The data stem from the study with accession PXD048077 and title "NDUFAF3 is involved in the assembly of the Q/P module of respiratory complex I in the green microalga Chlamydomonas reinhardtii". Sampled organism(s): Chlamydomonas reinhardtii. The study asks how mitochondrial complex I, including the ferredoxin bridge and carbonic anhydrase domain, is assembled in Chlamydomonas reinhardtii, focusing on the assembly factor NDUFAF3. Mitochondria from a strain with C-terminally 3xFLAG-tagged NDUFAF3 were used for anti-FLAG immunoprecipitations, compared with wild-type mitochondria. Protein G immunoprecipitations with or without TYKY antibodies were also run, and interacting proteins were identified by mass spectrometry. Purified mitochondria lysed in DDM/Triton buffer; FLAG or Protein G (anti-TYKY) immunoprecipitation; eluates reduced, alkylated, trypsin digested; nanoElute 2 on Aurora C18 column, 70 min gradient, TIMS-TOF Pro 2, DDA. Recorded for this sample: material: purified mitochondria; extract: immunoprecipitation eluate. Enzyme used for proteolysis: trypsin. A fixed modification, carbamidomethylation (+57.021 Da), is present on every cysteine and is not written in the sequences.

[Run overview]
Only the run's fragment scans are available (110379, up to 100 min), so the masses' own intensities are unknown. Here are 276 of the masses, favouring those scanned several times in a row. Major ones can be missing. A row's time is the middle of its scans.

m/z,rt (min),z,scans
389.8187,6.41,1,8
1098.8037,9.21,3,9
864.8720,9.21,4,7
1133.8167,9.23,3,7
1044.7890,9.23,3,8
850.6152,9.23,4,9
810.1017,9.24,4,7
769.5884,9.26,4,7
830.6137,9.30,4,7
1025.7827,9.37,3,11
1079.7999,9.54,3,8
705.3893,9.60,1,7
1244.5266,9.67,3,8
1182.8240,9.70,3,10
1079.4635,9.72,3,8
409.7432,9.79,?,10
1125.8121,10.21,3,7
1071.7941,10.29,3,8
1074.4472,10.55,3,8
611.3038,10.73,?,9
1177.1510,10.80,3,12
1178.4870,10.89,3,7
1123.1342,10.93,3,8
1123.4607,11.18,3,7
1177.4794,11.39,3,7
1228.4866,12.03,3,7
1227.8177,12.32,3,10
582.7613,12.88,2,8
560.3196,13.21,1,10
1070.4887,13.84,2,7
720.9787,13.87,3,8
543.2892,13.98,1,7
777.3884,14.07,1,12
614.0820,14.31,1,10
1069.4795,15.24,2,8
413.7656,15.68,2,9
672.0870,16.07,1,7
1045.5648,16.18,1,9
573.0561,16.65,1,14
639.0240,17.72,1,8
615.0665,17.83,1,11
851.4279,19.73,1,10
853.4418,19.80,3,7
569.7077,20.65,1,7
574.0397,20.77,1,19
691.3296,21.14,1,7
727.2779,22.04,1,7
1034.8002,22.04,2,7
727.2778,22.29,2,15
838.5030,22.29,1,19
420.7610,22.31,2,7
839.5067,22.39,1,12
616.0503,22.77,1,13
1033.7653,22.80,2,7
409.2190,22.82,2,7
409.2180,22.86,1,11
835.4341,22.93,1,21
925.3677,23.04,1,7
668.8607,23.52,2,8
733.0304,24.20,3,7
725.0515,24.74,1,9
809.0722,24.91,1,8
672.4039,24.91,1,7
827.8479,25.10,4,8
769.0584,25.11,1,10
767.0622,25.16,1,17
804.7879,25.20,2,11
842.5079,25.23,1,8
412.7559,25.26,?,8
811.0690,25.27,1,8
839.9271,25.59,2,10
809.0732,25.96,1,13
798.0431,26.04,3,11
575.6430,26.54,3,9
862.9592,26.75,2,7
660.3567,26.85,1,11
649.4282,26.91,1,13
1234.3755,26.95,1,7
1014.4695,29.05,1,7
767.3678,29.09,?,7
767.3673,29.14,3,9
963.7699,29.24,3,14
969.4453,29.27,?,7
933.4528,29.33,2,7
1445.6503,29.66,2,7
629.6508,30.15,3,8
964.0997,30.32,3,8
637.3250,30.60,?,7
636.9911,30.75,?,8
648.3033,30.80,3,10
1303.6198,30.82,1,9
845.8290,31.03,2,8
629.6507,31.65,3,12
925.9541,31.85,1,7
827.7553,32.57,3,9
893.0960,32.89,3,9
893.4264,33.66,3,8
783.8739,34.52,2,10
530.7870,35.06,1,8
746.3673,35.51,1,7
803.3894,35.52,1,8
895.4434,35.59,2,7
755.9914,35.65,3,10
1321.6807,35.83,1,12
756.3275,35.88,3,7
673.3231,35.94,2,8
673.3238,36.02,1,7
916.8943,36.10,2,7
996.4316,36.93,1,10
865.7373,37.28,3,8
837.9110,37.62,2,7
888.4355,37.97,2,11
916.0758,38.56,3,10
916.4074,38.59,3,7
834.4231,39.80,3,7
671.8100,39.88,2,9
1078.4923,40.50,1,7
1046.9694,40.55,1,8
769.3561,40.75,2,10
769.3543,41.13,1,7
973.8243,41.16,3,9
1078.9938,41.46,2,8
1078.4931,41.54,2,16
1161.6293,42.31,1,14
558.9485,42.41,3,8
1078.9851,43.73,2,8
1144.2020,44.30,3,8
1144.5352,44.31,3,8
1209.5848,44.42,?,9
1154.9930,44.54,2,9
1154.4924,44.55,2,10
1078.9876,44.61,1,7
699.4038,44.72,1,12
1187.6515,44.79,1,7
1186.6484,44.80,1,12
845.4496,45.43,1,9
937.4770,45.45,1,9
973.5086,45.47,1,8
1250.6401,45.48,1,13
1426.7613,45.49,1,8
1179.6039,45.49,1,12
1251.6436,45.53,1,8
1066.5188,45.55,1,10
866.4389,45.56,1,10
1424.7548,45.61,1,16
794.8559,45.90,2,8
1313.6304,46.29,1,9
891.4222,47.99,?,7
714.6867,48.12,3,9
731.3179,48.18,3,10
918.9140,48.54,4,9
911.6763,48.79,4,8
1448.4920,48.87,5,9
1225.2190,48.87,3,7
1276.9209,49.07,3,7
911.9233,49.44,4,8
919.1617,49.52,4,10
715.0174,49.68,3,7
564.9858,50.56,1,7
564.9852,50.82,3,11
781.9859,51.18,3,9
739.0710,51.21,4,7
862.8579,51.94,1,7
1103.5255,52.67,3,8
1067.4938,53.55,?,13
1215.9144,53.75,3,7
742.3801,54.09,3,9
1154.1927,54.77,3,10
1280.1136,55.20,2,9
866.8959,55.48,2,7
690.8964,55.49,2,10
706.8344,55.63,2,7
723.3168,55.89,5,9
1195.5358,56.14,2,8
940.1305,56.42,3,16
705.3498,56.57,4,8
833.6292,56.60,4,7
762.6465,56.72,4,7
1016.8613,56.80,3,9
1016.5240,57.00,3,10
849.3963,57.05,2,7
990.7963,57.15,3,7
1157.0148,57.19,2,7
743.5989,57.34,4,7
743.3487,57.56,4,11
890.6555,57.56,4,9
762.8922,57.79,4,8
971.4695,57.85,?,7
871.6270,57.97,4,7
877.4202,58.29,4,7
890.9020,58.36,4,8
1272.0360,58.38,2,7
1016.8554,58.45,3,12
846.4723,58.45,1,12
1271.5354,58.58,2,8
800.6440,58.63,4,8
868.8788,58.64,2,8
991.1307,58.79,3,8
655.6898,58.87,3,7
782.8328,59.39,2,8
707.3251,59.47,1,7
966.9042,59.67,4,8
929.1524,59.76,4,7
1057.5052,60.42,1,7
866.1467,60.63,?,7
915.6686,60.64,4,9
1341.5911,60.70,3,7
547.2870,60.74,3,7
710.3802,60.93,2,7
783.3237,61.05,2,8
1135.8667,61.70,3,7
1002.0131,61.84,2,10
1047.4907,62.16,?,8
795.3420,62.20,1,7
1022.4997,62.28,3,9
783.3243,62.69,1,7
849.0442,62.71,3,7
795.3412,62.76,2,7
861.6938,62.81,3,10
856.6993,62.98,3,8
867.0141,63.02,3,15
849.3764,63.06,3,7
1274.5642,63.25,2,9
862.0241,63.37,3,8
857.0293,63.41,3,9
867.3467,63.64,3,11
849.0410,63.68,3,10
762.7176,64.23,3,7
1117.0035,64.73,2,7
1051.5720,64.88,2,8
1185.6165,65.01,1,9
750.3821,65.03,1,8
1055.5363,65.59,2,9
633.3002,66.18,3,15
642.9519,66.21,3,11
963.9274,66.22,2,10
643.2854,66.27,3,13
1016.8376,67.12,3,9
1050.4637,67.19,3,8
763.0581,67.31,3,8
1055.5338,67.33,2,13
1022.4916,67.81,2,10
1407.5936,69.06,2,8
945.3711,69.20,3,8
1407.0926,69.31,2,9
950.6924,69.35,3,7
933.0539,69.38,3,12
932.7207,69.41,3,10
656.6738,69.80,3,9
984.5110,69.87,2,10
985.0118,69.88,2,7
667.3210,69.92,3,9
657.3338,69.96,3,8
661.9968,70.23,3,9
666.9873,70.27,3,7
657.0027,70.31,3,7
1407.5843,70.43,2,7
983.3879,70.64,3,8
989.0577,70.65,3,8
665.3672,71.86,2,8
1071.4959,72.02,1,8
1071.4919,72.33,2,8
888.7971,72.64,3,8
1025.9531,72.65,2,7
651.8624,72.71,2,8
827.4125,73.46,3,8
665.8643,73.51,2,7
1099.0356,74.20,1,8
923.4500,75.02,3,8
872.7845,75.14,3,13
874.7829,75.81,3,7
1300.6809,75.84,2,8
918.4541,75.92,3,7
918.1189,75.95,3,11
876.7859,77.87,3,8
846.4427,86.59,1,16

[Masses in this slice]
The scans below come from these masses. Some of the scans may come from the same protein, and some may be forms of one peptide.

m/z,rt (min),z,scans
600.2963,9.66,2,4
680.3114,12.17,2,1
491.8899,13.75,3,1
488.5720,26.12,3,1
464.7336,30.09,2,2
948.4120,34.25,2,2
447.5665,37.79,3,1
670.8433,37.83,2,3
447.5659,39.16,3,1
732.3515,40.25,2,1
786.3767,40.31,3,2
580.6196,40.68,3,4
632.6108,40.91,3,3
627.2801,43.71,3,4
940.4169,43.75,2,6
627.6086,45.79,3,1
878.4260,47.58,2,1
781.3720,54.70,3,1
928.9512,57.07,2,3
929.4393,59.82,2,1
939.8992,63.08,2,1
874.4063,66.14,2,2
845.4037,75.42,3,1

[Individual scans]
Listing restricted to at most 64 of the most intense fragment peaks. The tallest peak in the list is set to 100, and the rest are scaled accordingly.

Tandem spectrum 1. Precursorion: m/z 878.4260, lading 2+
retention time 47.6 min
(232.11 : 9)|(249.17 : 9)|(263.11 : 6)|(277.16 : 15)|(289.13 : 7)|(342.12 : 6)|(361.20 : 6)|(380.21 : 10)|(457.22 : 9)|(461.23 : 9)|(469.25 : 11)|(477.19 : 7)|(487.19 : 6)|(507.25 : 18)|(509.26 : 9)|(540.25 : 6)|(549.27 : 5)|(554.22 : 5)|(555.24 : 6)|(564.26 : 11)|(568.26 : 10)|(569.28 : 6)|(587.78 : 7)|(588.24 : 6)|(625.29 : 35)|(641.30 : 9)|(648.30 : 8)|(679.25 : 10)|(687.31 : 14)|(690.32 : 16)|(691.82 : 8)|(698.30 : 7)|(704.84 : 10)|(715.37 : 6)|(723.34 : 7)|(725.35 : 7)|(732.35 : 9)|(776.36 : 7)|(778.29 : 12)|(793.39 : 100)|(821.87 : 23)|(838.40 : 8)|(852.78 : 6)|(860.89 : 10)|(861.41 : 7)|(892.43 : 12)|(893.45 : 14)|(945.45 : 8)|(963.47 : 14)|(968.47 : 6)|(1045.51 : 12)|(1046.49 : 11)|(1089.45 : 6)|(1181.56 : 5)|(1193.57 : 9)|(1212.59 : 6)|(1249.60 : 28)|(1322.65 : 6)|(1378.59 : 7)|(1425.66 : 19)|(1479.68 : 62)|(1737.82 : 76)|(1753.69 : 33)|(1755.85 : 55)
Fragment assignments:
625.29,y5
793.39,y7
1045.51,y9
1249.60,y11
1479.68,y13
821.87,y14^2+
277.16,b2
507.25,b4
564.26,b5
963.47,b8
776.36,y7-NH3
587.78,y10-H2O^2+
945.45,b8-H2O
1755.85,p
487.19,EGFH[+15.9949] internal
Candidate: LYTEGFH[+15.9949]VPAGETYR
Assignment confidence: moderate
Competing matches: none close
From: NADH dehydrogenase subunit 7 (CHLRE_09g405850v5, Q6V9A8), if the peptide is right

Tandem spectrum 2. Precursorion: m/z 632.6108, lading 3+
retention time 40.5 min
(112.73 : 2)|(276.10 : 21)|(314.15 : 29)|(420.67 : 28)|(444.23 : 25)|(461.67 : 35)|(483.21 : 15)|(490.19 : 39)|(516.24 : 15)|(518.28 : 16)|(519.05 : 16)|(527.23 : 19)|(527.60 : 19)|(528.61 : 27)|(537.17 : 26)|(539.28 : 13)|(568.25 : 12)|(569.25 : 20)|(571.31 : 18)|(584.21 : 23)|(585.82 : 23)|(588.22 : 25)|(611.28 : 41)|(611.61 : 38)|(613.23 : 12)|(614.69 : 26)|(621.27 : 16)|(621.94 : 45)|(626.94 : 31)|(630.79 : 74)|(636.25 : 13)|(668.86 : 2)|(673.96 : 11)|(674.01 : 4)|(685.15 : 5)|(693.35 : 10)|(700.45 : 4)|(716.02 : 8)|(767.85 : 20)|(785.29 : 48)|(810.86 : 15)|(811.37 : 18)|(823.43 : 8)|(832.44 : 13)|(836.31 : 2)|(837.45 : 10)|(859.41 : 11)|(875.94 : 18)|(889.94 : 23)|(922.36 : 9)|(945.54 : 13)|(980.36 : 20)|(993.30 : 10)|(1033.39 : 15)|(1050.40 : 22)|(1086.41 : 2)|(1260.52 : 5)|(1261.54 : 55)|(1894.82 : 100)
Fragment assignments:
613.23,y4
785.29,y6
922.36,y7
461.67,y7^2+
490.19,y8^2+
1050.40,y9
1260.52,y11
630.79,y11^2+
810.86,y14^2+
276.10,b2
1033.39,y9-NH3
626.94,p-NH3^3+
811.37,y14^2+ 13C
Candidate: M[+15.9949]QFNVPIAGHGDCYDR
Assignment confidence: high
Competing matches: none close
From: NADH dehydrogenase subunit 7 (CHLRE_09g405850v5, Q6V9A8)

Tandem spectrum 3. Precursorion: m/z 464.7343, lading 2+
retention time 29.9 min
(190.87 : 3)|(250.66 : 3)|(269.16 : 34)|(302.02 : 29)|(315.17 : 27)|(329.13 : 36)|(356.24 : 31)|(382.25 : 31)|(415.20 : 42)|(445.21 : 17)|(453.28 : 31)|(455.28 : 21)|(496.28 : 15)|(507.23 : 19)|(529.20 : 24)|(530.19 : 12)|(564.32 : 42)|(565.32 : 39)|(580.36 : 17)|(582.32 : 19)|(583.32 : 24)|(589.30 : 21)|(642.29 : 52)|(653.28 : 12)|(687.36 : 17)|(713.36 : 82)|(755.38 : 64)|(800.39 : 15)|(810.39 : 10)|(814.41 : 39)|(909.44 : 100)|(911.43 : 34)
Fragment assignments:
269.16,y2
382.25,y3
453.28,y4
582.32,y5
713.36,y6
800.39,y7
564.32,y5-H2O
329.13,b3-H2O
529.20,b5-H2O
530.19,b5-NH3
642.29,b6-H2O
755.38,b7-H2O
Candidate: QSMEALIH
Assignment confidence: very high
Competing matches: none close
From: NADH dehydrogenase subunit 7 (CHLRE_09g405850v5, Q6V9A8)

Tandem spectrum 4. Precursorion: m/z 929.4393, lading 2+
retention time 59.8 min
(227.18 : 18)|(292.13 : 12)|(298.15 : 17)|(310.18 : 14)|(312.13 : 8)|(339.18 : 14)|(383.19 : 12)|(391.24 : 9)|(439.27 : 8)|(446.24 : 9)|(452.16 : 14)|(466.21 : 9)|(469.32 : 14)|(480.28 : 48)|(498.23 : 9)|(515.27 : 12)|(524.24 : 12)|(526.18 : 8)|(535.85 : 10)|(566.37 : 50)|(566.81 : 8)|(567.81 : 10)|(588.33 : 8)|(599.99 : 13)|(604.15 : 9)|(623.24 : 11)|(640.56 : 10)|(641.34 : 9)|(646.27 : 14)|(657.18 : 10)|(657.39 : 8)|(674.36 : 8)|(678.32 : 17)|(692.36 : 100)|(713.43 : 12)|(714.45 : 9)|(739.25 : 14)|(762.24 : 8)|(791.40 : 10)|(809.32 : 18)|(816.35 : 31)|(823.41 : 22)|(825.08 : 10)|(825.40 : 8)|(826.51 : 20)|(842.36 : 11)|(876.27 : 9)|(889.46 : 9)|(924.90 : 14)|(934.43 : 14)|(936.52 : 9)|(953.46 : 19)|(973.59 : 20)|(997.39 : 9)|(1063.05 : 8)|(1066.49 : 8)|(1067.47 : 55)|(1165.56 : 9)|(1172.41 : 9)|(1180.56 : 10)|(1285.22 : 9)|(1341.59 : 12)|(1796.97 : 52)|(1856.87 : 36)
Fragment assignments:
310.18,y2
480.28,y4
692.36,y6
823.41,y7
1067.47,y9
1180.56,y10
816.35,y13^2+
678.32,b5
791.40,b6
674.36,y6-H2O
934.43,y8-H2O
383.19,PDGL internal
452.16,YQC internal
Candidate: IIYQCLN[+0.9840]EMPDGLYK
Assignment confidence: very high
Competing matches: none close
From: NADH dehydrogenase subunit 7 (CHLRE_09g405850v5, Q6V9A8)

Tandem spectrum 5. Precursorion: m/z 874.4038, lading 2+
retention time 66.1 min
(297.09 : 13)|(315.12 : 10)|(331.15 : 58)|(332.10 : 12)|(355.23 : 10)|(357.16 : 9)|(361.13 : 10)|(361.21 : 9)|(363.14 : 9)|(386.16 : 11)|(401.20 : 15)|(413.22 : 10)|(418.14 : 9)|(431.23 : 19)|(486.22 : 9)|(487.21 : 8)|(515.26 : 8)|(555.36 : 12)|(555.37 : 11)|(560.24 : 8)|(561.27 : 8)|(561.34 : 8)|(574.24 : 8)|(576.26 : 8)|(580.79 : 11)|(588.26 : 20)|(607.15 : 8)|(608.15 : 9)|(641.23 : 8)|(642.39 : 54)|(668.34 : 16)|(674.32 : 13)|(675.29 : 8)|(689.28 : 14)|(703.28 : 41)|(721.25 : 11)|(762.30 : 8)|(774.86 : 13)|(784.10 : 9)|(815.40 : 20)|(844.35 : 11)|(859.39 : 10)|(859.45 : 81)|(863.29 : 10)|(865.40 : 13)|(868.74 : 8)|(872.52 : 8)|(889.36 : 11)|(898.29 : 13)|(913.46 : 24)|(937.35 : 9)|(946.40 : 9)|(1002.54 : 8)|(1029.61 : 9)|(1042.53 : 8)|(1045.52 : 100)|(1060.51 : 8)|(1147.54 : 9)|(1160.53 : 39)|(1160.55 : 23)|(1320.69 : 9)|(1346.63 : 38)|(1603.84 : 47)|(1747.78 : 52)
Fragment assignments:
555.36,y5
642.39,y6
859.45,y8
1045.52,y9
1160.55,y10
580.79,y10^2+
1346.63,y11
774.86,y13^2+
331.15,b3
588.26,b5
703.28,b6
889.36,b7
946.40,b8
675.29,a6
865.40,p-H2O^2+
Candidate: AQMAWDWGCSGPILR
Assignment confidence: very high
Competing matches: none close
From: NADH dehydrogenase subunit 7 (CHLRE_09g405850v5, Q6V9A8)

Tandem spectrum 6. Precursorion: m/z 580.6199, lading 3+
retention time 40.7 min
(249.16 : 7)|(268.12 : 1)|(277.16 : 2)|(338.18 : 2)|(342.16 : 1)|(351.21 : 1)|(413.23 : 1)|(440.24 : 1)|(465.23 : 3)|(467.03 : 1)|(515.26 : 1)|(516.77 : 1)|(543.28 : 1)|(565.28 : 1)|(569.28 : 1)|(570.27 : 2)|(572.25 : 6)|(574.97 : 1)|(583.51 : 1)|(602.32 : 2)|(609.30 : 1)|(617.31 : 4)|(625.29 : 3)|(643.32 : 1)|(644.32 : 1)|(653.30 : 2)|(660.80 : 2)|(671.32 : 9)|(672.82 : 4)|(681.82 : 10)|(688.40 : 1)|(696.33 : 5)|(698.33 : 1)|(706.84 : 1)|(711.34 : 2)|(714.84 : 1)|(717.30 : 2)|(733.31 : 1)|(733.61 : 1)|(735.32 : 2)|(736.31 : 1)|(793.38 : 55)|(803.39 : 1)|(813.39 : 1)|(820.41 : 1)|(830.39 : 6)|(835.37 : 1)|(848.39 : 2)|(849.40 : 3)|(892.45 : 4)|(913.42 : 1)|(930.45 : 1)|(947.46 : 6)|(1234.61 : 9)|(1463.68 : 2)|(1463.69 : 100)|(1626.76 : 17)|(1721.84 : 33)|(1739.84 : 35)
Fragment assignments:
338.18,y2
625.29,y5
696.33,y6
793.38,y7
892.45,y8
515.26,y9^2+
617.31,y11^2+
681.82,y12^2+
1463.69,y13
1626.76,y14
277.16,b2
711.34,b6
848.39,b7
947.46,b8
672.82,y12-H2O^2+
830.39,b7-H2O
465.23,b8-H2O^2+
249.16,a2
Candidate: LYTEGFHVPAGETYR
Assignment confidence: very high
Competing matches: none close
From: NADH dehydrogenase subunit 7 (CHLRE_09g405850v5, Q6V9A8)

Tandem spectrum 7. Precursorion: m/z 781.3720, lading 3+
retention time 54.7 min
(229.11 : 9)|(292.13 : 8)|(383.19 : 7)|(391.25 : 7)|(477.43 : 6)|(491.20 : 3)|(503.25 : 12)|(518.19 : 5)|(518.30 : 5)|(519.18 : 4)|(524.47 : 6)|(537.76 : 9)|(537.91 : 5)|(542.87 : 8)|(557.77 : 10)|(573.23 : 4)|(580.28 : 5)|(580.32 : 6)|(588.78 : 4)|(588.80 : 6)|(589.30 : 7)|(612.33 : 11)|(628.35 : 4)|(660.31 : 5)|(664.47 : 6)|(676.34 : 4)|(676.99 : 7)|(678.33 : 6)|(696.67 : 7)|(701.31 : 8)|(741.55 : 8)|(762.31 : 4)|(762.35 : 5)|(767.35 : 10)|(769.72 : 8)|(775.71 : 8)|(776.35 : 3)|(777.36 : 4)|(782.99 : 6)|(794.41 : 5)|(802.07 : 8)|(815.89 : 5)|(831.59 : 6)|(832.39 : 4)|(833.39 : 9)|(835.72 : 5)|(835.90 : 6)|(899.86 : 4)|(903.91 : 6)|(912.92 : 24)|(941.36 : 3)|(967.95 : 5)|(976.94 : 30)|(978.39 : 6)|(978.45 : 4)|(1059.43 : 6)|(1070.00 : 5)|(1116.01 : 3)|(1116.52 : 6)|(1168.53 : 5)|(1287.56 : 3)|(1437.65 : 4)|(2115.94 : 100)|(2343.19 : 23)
Fragment assignments:
503.25,y5
794.41,y7
588.80,y11^2+
776.35,y14^2+
912.92,y16^2+
976.94,y17^2+
2115.94,y18
518.30,b4
678.33,b5
1070.00,b18^2+
767.35,y14-H2O^2+
903.91,y16-H2O^2+
967.95,y17-H2O^2+
775.71,p-NH3^3+
292.13,YQ internal
518.19,CLN[+0.9840]E internal
589.30,y11^2+ 13C
Candidate: IIYQCLN[+0.9840]EMPDGLYKSPDGK
Assignment confidence: moderate
Competing matches: none close
From: NADH dehydrogenase subunit 7 (CHLRE_09g405850v5, Q6V9A8), if the peptide is right

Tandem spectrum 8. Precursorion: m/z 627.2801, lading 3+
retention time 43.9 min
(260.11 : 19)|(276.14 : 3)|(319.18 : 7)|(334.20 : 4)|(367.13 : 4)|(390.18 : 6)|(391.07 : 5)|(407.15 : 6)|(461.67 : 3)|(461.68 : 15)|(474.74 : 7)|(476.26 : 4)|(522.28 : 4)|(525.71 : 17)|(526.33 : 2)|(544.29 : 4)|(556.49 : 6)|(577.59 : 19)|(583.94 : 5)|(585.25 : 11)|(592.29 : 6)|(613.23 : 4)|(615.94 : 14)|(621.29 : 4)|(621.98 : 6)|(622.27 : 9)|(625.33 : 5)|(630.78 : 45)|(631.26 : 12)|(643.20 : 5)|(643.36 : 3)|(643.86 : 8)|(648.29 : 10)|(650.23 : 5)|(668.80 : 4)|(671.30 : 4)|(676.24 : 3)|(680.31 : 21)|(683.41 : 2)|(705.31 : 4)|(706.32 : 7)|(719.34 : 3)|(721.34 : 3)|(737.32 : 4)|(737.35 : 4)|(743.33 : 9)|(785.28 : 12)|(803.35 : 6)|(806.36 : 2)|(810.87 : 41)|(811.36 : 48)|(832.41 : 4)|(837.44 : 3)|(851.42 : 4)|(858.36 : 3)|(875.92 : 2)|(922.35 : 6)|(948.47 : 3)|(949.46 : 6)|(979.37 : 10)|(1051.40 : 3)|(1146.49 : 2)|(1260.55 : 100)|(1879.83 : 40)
Against scan 2, the neutral mass is about 15.99 Da lighter. Shared peaks include that scan's y4, y6, y7, y7^2+, y11, y11^2+ and y14^2+. Moved by the same mass: that scan's b2 to 260.11.
Fragment assignments:
613.23,y4
785.28,y6
922.35,y7
461.68,y7^2+
979.37,y8
525.71,y9^2+
1260.55,y11
630.78,y11^2+
680.31,y12^2+
737.32,y13^2+
810.87,y14^2+
260.11,b2
622.27,y11-NH3^2+
671.30,y12-H2O^2+
705.31,b13-H2O^2+
1879.83,p
390.18,QFN internal
811.36,y14^2+ 13C
Candidate: MQFNVPIAGHGDCYDR
Assignment confidence: very high
Competing matches: none close
From: NADH dehydrogenase subunit 7 (CHLRE_09g405850v5, Q6V9A8)

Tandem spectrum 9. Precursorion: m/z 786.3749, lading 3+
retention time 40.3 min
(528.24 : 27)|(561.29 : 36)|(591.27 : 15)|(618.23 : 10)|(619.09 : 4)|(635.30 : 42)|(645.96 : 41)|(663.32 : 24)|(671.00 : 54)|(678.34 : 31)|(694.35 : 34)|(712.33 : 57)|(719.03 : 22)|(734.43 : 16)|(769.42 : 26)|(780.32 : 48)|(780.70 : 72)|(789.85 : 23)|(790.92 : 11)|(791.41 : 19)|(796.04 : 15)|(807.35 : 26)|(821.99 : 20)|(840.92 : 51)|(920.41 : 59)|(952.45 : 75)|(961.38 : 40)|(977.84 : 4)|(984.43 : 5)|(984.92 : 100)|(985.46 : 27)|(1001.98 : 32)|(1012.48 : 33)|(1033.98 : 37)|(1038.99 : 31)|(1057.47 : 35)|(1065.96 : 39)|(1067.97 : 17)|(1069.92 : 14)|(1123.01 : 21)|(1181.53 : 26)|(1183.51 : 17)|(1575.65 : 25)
Compared with scan 4, this peptide measures about 499.24 Da heavier. Recurring here: that scan's b5 and b6. Shifted by that mass, divided by the ion's charge: scan 4's y13^2+ to 1065.96 (y18^2+ here).
Fragment assignments:
920.41,y16^2+
984.43,y17^2+
1065.96,y18^2+
678.34,b5
791.41,b6
1181.53,b9
1033.98,y18-CH4SO^2+
1057.47,y18-NH3^2+
780.70,p-NH3^3+
Candidate: IIYQCLNEM[+15.9949]PDGLYKSPDGK
Assignment confidence: high
Competing matches: none close
From: NADH dehydrogenase subunit 7 (CHLRE_09g405850v5, Q6V9A8)

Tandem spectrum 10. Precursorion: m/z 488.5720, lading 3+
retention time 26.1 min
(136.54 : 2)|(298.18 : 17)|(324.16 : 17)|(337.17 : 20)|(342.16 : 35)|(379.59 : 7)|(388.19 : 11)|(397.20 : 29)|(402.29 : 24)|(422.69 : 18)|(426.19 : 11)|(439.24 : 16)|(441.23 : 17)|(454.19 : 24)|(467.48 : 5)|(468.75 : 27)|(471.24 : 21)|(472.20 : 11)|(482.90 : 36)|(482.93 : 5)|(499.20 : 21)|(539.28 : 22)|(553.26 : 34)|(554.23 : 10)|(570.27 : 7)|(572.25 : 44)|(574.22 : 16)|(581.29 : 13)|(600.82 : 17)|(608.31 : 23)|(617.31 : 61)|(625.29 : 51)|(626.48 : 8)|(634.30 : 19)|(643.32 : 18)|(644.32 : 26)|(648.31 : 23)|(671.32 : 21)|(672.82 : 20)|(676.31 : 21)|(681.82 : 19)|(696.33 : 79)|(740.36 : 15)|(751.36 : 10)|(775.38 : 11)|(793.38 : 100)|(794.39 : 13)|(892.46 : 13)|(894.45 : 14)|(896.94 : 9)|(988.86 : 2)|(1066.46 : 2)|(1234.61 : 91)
Relative to scan 6, the neutral mass is about 276.14 Da lighter. The peaks in common include that scan's y5, y6, y7, y8, y11^2+ and y12^2+. Shifted by that mass: scan 6's b7 to 572.25 (b5 here), b8 to 671.32 (b6 here).
Fragment assignments:
439.24,y3
625.29,y5
696.33,y6
793.38,y7
397.20,y7^2+
892.46,y8
617.31,y11^2+
681.82,y12^2+
572.25,b5
671.32,b6
775.38,y7-H2O
388.19,y7-H2O^2+
608.31,y11-H2O^2+
672.82,y12-H2O^2+
554.23,b5-H2O
643.32,a6
441.23,GFHV internal
Candidate: TEGFHVPAGETYR
Assignment confidence: very high
Competing matches: none close
From: NADH dehydrogenase subunit 7 (CHLRE_09g405850v5, Q6V9A8)

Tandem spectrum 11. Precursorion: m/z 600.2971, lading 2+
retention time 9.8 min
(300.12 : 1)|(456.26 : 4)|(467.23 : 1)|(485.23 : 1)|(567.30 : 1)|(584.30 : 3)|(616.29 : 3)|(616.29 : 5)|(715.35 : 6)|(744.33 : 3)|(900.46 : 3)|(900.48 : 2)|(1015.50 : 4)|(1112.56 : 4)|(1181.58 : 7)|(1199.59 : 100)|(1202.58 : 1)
Fragment assignments:
456.26,y4
616.29,y5
715.35,y6
900.48,y8
1015.50,y9
1112.56,y10
300.12,b3
485.23,b5
584.30,b6
744.33,b7
467.23,b5-H2O
1199.59,p
Candidate: SPDGKVCPPSR
Assignment confidence: very high
Competing matches: none close
From: NADH dehydrogenase subunit 7 (CHLRE_09g405850v5, Q6V9A8)

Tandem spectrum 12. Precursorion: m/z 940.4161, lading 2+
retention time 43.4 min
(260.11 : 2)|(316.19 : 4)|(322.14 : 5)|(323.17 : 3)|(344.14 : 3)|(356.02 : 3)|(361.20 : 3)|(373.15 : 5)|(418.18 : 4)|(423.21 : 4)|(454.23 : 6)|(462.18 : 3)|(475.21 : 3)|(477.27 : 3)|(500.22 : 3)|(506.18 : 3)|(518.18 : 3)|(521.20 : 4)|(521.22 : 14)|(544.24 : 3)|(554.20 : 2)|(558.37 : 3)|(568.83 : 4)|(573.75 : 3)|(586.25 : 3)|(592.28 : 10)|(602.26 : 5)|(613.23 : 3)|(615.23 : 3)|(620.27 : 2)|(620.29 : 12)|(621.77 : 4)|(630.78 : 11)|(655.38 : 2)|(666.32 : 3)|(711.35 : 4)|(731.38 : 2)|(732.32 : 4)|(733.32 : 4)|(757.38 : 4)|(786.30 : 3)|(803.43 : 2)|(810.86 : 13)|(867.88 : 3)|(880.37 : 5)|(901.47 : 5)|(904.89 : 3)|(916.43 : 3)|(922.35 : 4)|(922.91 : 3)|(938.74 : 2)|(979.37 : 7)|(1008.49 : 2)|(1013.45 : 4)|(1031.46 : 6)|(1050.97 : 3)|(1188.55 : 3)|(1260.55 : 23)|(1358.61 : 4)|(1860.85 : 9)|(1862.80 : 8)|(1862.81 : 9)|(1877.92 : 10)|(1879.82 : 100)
The same neutral mass as scan 8, in a different charge state and at about the same time. Recurring here: that scan's b2, y7, y8, y11, y11^2+ and y14^2+.
Fragment assignments:
922.35,y7
979.37,y8
1260.55,y11
630.78,y11^2+
810.86,y14^2+
260.11,b2
521.22,b4
620.29,b5
901.47,b8
573.75,y10-NH3^2+
621.77,y11-H2O^2+
1879.82,p
Candidate: MQFNVPIAGHGDCYDR
Assignment confidence: high
Competing matches: none close
From: NADH dehydrogenase subunit 7 (CHLRE_09g405850v5, Q6V9A8)

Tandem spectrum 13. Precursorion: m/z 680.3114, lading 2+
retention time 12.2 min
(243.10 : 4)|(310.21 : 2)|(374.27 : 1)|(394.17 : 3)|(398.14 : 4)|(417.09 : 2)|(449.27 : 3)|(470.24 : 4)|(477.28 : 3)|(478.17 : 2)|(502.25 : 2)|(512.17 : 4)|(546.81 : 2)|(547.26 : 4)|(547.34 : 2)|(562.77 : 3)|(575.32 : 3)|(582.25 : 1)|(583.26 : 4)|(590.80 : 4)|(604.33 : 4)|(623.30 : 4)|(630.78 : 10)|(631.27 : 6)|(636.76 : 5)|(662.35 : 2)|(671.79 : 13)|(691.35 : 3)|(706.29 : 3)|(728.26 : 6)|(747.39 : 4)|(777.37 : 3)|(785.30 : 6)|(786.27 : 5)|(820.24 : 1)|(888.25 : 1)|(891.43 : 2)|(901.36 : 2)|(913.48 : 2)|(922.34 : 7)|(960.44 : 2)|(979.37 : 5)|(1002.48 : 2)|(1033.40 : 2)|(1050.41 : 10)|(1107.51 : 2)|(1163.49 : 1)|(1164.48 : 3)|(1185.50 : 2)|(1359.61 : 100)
Against scan 12, this peptide measures about 520.21 Da lighter. Shared peaks include scan 12's y7, y8 and y11^2+.
Fragment assignments:
728.26,y5
785.30,y6
922.34,y7
979.37,y8
1050.41,y9
1163.49,y10
582.25,y10^2+
630.78,y11^2+
310.21,b3
575.32,b6
747.39,b8
1185.50,b11
547.34,a6
671.79,p-NH3^2+
1359.61,p
Candidate: VPIAGHGDCYDR
Assignment confidence: very high
Competing matches: none close
From: NADH dehydrogenase subunit 7 (CHLRE_09g405850v5, Q6V9A8)

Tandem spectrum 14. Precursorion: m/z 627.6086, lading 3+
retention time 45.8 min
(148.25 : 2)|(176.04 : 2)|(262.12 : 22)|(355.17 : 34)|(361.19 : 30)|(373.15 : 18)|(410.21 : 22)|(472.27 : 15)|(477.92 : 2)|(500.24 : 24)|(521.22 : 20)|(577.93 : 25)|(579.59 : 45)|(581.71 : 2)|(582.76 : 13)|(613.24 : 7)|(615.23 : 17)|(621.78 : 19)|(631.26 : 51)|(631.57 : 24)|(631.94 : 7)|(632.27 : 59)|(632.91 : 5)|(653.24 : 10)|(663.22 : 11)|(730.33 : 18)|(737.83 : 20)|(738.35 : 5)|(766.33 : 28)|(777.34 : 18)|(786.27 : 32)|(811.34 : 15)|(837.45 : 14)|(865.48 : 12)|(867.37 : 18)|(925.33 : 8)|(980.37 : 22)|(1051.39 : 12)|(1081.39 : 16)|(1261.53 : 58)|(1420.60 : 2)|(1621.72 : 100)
Fragment assignments: no assignments
Candidate: no confident match

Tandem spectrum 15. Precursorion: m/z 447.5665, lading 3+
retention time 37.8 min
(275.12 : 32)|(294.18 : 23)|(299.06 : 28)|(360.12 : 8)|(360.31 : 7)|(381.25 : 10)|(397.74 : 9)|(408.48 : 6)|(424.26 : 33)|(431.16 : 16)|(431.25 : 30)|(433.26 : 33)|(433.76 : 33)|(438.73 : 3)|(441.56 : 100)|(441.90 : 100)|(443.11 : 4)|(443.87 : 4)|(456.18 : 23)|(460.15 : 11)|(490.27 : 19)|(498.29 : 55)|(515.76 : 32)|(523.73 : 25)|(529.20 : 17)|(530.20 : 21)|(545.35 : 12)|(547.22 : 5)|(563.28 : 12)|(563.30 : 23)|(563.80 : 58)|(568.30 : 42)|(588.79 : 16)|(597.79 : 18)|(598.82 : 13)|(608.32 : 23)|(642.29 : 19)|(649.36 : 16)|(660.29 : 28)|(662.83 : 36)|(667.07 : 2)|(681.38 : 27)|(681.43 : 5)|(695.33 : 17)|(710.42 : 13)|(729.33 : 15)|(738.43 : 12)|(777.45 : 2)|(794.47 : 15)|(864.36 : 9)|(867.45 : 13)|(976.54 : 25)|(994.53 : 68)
Compared with scan 3, the neutral mass is about 412.22 Da heavier. Moved by the same mass: scan 3's y2 to 681.38 (y5 here), y3 to 794.47 (y6 here), y5 to 994.53 (y8 here).
Fragment assignments:
294.18,y2
431.25,y3
568.30,y4
681.38,y5
794.47,y6
397.74,y6^2+
433.26,y7^2+
994.53,y8
563.30,y9^2+
547.22,b5
660.29,b6
597.79,b10^2+
777.45,y6-NH3
976.54,y8-H2O
529.20,b5-H2O
530.20,b5-NH3
642.29,b6-H2O
588.79,b10-H2O^2+
441.56,p-H2O^3+
441.90,p-NH3^3+
275.12,HH internal
433.76,y7^2+ 13C
Candidate: QSMEALIHHFK
Assignment confidence: very high
Competing matches: none close
From: NADH dehydrogenase subunit 7 (CHLRE_09g405850v5, Q6V9A8)

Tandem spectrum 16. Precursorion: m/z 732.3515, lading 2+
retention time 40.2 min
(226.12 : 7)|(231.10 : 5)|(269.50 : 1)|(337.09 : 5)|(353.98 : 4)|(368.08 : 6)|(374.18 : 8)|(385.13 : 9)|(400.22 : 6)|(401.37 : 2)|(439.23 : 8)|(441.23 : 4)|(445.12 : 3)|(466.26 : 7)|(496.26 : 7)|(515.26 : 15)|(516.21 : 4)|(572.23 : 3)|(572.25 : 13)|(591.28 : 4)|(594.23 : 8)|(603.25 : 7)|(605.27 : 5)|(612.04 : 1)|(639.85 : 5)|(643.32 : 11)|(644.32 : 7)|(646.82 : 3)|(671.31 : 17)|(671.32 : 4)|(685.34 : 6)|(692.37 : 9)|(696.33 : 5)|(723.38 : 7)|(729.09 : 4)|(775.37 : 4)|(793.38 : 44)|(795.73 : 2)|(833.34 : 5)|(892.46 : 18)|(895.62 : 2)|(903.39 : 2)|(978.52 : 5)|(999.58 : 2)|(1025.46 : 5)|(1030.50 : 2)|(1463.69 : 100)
The same neutral mass as scan 10, in a different charge state, but 14 min later. Shared peaks include scan 10's b5, b6, y3, y6, y7 and y8.
Fragment assignments:
439.23,y3
696.33,y6
793.38,y7
892.46,y8
515.26,y9^2+
231.10,b2
572.25,b5
671.31,b6
1025.46,b10
775.37,y7-H2O
1463.69,p
Candidate: TEGFHVPAGETYR
Assignment confidence: very high
Competing matches: none close
From: NADH dehydrogenase subunit 7 (CHLRE_09g405850v5, Q6V9A8)

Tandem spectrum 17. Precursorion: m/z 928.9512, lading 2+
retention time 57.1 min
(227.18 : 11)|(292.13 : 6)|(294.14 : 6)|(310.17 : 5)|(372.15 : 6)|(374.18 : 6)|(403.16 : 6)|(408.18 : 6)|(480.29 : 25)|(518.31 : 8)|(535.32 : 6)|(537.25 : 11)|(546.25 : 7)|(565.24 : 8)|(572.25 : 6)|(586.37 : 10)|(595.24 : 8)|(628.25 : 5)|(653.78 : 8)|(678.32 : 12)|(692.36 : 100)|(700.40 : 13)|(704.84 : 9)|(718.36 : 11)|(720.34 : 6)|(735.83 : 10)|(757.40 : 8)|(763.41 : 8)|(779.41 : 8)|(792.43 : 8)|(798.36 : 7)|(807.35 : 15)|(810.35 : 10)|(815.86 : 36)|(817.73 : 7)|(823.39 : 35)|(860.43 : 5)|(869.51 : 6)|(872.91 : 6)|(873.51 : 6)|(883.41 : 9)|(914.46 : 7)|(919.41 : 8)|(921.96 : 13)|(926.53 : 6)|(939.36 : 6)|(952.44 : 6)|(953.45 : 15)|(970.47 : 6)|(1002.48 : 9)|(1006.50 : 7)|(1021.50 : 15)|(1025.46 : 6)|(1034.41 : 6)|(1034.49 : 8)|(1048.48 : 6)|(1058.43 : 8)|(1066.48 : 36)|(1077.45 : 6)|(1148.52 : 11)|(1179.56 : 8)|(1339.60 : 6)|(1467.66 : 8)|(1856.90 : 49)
Compared with scan 4, this peptide measures about 0.98 Da lighter. Shared peaks include scan 4's b5, y2, y4, y6 and y7. Shifted by that mass, divided by the ion's charge: scan 4's y9 to 1066.48, y10 to 1179.56, y13^2+ to 815.86.
Fragment assignments:
310.17,y2
480.29,y4
692.36,y6
823.39,y7
952.44,y8
1066.48,y9
1179.56,y10
1339.60,y11
1467.66,y12
815.86,y13^2+
678.32,b5
1034.49,b8
1048.48,y9-H2O
807.35,y13-NH3^2+
1148.52,b9-NH3
1006.50,a8
546.25,PDGLY internal
565.24,IYQC internal
Candidate: IIYQCLNEMPDGLYK
Assignment confidence: very high
Competing matches: none close
From: NADH dehydrogenase subunit 7 (CHLRE_09g405850v5, Q6V9A8)

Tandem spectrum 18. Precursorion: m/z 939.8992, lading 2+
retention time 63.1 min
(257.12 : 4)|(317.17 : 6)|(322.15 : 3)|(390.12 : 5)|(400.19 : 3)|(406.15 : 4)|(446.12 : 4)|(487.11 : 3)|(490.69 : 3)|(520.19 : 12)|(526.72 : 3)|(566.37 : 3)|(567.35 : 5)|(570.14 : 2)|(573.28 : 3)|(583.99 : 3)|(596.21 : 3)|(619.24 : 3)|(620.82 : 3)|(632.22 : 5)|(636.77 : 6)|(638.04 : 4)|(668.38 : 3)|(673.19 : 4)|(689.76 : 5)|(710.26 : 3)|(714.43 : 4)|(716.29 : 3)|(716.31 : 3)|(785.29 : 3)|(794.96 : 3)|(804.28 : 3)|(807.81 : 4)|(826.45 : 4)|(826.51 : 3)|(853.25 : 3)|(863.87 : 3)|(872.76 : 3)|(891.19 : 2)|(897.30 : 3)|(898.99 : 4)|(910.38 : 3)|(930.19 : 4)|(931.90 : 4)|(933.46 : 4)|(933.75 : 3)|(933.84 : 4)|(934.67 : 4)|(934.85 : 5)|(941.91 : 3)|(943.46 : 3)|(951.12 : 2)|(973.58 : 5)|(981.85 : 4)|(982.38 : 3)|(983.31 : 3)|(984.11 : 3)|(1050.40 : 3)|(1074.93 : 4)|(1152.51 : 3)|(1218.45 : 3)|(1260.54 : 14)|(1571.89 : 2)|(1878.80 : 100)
Fragment assignments:
785.29,y6
1050.40,y9
1260.54,y11
406.15,b3
520.19,b4
716.31,b6
596.21,y4-NH3
710.26,y5-H2O
1878.80,p
Candidate: M[+15.9949]Q[-17.0265]FNVPIAGHGDCYDR
Assignment confidence: very low
Competing matches: M[+15.9949]QFN[-17.0265]VPIAGHGDCYDR - very low
From: NADH dehydrogenase subunit 7 (CHLRE_09g405850v5, Q6V9A8), if the peptide is right

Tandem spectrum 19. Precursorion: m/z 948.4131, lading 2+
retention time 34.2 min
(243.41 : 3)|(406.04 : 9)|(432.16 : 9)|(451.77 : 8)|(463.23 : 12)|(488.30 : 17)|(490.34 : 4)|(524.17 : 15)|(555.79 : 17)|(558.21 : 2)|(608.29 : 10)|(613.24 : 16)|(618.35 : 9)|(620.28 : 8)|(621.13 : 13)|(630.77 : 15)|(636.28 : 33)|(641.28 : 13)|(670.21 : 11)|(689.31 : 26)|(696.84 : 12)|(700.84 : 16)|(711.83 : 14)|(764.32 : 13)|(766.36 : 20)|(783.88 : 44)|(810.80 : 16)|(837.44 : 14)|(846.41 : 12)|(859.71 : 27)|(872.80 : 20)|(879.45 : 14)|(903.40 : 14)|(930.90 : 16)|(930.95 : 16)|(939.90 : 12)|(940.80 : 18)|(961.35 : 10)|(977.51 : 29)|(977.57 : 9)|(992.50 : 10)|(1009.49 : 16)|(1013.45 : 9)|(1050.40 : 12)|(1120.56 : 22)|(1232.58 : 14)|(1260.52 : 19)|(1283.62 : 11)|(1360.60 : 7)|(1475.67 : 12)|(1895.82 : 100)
The same neutral mass as scan 2, at another charge, but 6 min earlier. Shared peaks include that scan's y4, y9, y11 and y11^2+.
Fragment assignments:
613.24,y4
1050.40,y9
1260.52,y11
630.77,y11^2+
636.28,b5
846.41,b7
961.35,y8-H2O
608.29,a5
939.90,p-NH3^2+
1895.82,p
Candidate: M[+15.9949]QFNVPIAGHGDCYDR
Assignment confidence: low
Competing matches: none close
From: NADH dehydrogenase subunit 7 (CHLRE_09g405850v5, Q6V9A8), if the peptide is right

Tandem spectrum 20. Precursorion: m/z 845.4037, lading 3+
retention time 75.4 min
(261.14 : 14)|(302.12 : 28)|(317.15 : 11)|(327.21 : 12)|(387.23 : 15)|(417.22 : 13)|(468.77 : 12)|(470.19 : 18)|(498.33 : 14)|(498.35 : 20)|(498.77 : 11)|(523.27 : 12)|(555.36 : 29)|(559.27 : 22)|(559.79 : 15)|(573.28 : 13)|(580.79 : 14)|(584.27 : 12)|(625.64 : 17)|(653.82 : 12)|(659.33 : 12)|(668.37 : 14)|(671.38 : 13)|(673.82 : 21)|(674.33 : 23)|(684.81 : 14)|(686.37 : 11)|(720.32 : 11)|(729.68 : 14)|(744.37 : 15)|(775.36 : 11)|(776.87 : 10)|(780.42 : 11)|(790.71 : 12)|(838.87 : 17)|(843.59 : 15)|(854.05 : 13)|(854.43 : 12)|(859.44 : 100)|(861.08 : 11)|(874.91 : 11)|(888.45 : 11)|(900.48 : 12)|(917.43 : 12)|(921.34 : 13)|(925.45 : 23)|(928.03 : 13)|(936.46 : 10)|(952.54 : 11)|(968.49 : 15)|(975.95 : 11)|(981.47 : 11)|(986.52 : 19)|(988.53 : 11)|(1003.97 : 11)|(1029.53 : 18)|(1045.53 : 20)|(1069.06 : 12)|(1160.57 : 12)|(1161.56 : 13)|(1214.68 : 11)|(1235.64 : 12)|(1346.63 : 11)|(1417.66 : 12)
Relative to scan 5, the neutral mass is about 786.40 Da heavier. Shared peaks include that scan's y5, y8, y9, y10, y10^2+ and y11.
Fragment assignments:
498.35,y4
555.36,y5
859.44,y8
1045.53,y9
523.27,y9^2+
1160.57,y10
580.79,y10^2+
1346.63,y11
673.82,y11^2+
1417.66,y12
981.47,y17^2+
573.28,b6
686.37,b7
986.52,b10
668.37,b7-H2O
968.49,b10-H2O
387.23,TITA internal
674.33,y11^2+ 13C
Candidate: TVDVGTITAQMAWDWGCSGPILR
Assignment confidence: high
Competing matches: none close
From: NADH dehydrogenase subunit 7 (CHLRE_09g405850v5, Q6V9A8)

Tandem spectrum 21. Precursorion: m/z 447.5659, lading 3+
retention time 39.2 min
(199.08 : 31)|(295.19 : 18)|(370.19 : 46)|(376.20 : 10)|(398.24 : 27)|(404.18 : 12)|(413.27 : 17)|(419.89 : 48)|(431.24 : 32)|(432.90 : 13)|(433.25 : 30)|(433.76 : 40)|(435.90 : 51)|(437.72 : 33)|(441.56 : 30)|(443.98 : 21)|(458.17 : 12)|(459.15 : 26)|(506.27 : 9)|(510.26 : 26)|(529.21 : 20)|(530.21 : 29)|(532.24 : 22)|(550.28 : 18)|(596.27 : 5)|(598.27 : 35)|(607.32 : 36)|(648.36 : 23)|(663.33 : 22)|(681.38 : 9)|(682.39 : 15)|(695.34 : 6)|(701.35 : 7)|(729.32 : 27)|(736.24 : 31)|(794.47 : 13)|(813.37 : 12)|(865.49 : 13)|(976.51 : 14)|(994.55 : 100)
Same precursor as scan 15. Recurring here: scan 15's y3, y5, y6, y7^2+ and y8.
Fragment assignments:
431.24,y3
681.38,y5
794.47,y6
865.49,y7
433.25,y7^2+
994.55,y8
458.17,b4-H2O
459.15,b4-NH3
529.21,b5-H2O
441.56,p-H2O^3+
Candidate: QSMEALIHHFK
Assignment confidence: very high
Competing matches: none close
From: NADH dehydrogenase subunit 7 (CHLRE_09g405850v5, Q6V9A8)

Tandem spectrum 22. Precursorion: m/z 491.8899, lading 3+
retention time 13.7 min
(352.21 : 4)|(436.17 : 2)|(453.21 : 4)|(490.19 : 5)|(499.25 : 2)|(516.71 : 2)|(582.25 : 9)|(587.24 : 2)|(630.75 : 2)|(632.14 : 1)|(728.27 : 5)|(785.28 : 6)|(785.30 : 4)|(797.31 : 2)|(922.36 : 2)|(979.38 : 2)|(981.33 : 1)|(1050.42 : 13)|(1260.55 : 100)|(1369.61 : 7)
Relative to scan 13, this peptide measures about 114.04 Da heavier. Recurring here: scan 13's y5, y7, y8, y9 and y10^2+.
Fragment assignments:
453.21,y3
728.27,y5
785.28,y6
922.36,y7
979.38,y8
490.19,y8^2+
1050.42,y9
582.25,y10^2+
1260.55,y11
436.17,y3-NH3
516.71,y9-H2O^2+
Candidate: NVPIAGHGDCYDR
Assignment confidence: very high
Competing matches: none close
From: NADH dehydrogenase subunit 7 (CHLRE_09g405850v5, Q6V9A8)

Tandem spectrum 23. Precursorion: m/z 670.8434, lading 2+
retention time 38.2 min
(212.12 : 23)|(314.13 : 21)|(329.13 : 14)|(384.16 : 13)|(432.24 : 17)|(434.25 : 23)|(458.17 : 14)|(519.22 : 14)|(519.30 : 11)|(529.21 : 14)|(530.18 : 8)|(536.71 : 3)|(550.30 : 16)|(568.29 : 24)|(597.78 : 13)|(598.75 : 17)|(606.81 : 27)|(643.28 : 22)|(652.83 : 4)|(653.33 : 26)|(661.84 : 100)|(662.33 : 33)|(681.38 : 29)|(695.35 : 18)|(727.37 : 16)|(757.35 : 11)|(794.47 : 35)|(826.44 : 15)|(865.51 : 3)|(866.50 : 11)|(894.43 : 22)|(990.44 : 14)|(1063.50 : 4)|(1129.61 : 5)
Same neutral mass as scan 21, at another charge. Recurring here: scan 21's y5, y6 and y7.
Fragment assignments:
568.29,y4
681.38,y5
794.47,y6
865.51,y7
606.81,y10^2+
597.78,b10^2+
329.13,b3-H2O
458.17,b4-H2O
529.21,b5-H2O
530.18,b5-NH3
643.28,b6-NH3
661.84,p-H2O^2+
662.33,p-NH3^2+
Candidate: QSMEALIHHFK
Assignment confidence: very high
Competing matches: none close
From: NADH dehydrogenase subunit 7 (CHLRE_09g405850v5, Q6V9A8)

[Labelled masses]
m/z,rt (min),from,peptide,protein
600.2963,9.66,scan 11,SPDGKVCPPSR,NADH dehydrogenase subunit 7 (Q6V9A8)
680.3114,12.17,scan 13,VPIAGHGDCYDR,NADH dehydrogenase subunit 7 (Q6V9A8)
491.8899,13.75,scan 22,NVPIAGHGDCYDR,NADH dehydrogenase subunit 7 (Q6V9A8)
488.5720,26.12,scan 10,TEGFHVPAGETYR,NADH dehydrogenase subunit 7 (Q6V9A8)
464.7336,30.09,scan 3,QSMEALIH,NADH dehydrogenase subunit 7 (Q6V9A8)
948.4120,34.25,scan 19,M[+15.9949]QFNVPIAGHGDCYDR (uncertain),"NADH dehydrogenase subunit 7 (Q6V9A8), if the peptide is right"
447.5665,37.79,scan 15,QSMEALIHHFK,NADH dehydrogenase subunit 7 (Q6V9A8)
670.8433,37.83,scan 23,QSMEALIHHFK,NADH dehydrogenase subunit 7 (Q6V9A8)
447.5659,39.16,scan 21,QSMEALIHHFK,NADH dehydrogenase subunit 7 (Q6V9A8)
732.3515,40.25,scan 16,TEGFHVPAGETYR,NADH dehydrogenase subunit 7 (Q6V9A8)
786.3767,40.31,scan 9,IIYQCLNEM[+15.9949]PDGLYKSPDGK,NADH dehydrogenase subunit 7 (Q6V9A8)
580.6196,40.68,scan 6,LYTEGFHVPAGETYR,NADH dehydrogenase subunit 7 (Q6V9A8)
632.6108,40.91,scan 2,M[+15.9949]QFNVPIAGHGDCYDR,NADH dehydrogenase subunit 7 (Q6V9A8)
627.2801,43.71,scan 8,MQFNVPIAGHGDCYDR,NADH dehydrogenase subunit 7 (Q6V9A8)
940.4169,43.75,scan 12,MQFNVPIAGHGDCYDR,NADH dehydrogenase subunit 7 (Q6V9A8)
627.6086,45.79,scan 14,unlabelled,-
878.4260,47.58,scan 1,LYTEGFH[+15.9949]VPAGETYR (uncertain),"NADH dehydrogenase subunit 7 (Q6V9A8), if the peptide is right"
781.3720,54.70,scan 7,IIYQCLN[+0.9840]EMPDGLYKSPDGK (uncertain),"NADH dehydrogenase subunit 7 (Q6V9A8), if the peptide is right"
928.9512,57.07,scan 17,IIYQCLNEMPDGLYK,NADH dehydrogenase subunit 7 (Q6V9A8)
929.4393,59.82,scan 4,IIYQCLN[+0.9840]EMPDGLYK,NADH dehydrogenase subunit 7 (Q6V9A8)
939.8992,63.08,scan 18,M[+15.9949]Q[-17.0265]FNVPIAGHGDCYDR (only a guess),"NADH dehydrogenase subunit 7 (Q6V9A8), if the peptide is right"
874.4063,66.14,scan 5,AQMAWDWGCSGPILR,NADH dehydrogenase subunit 7 (Q6V9A8)
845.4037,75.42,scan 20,TVDVGTITAQMAWDWGCSGPILR,NADH dehydrogenase subunit 7 (Q6V9A8)

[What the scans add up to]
- Scans 2, 3, 4, 5, 6, 8, 9, 10, 11, 12, 13, 15, 16, 17, 20, 21, 22 and 23: 12 peptides of NADH dehydrogenase subunit 7 (CHLRE_09g405850v5, Q6V9A8). These scans cover residues 276-298, 318-333, 347-372 and 377-402 of its 467 residues. Scans 1, 7, 18 and 19 may belong here too.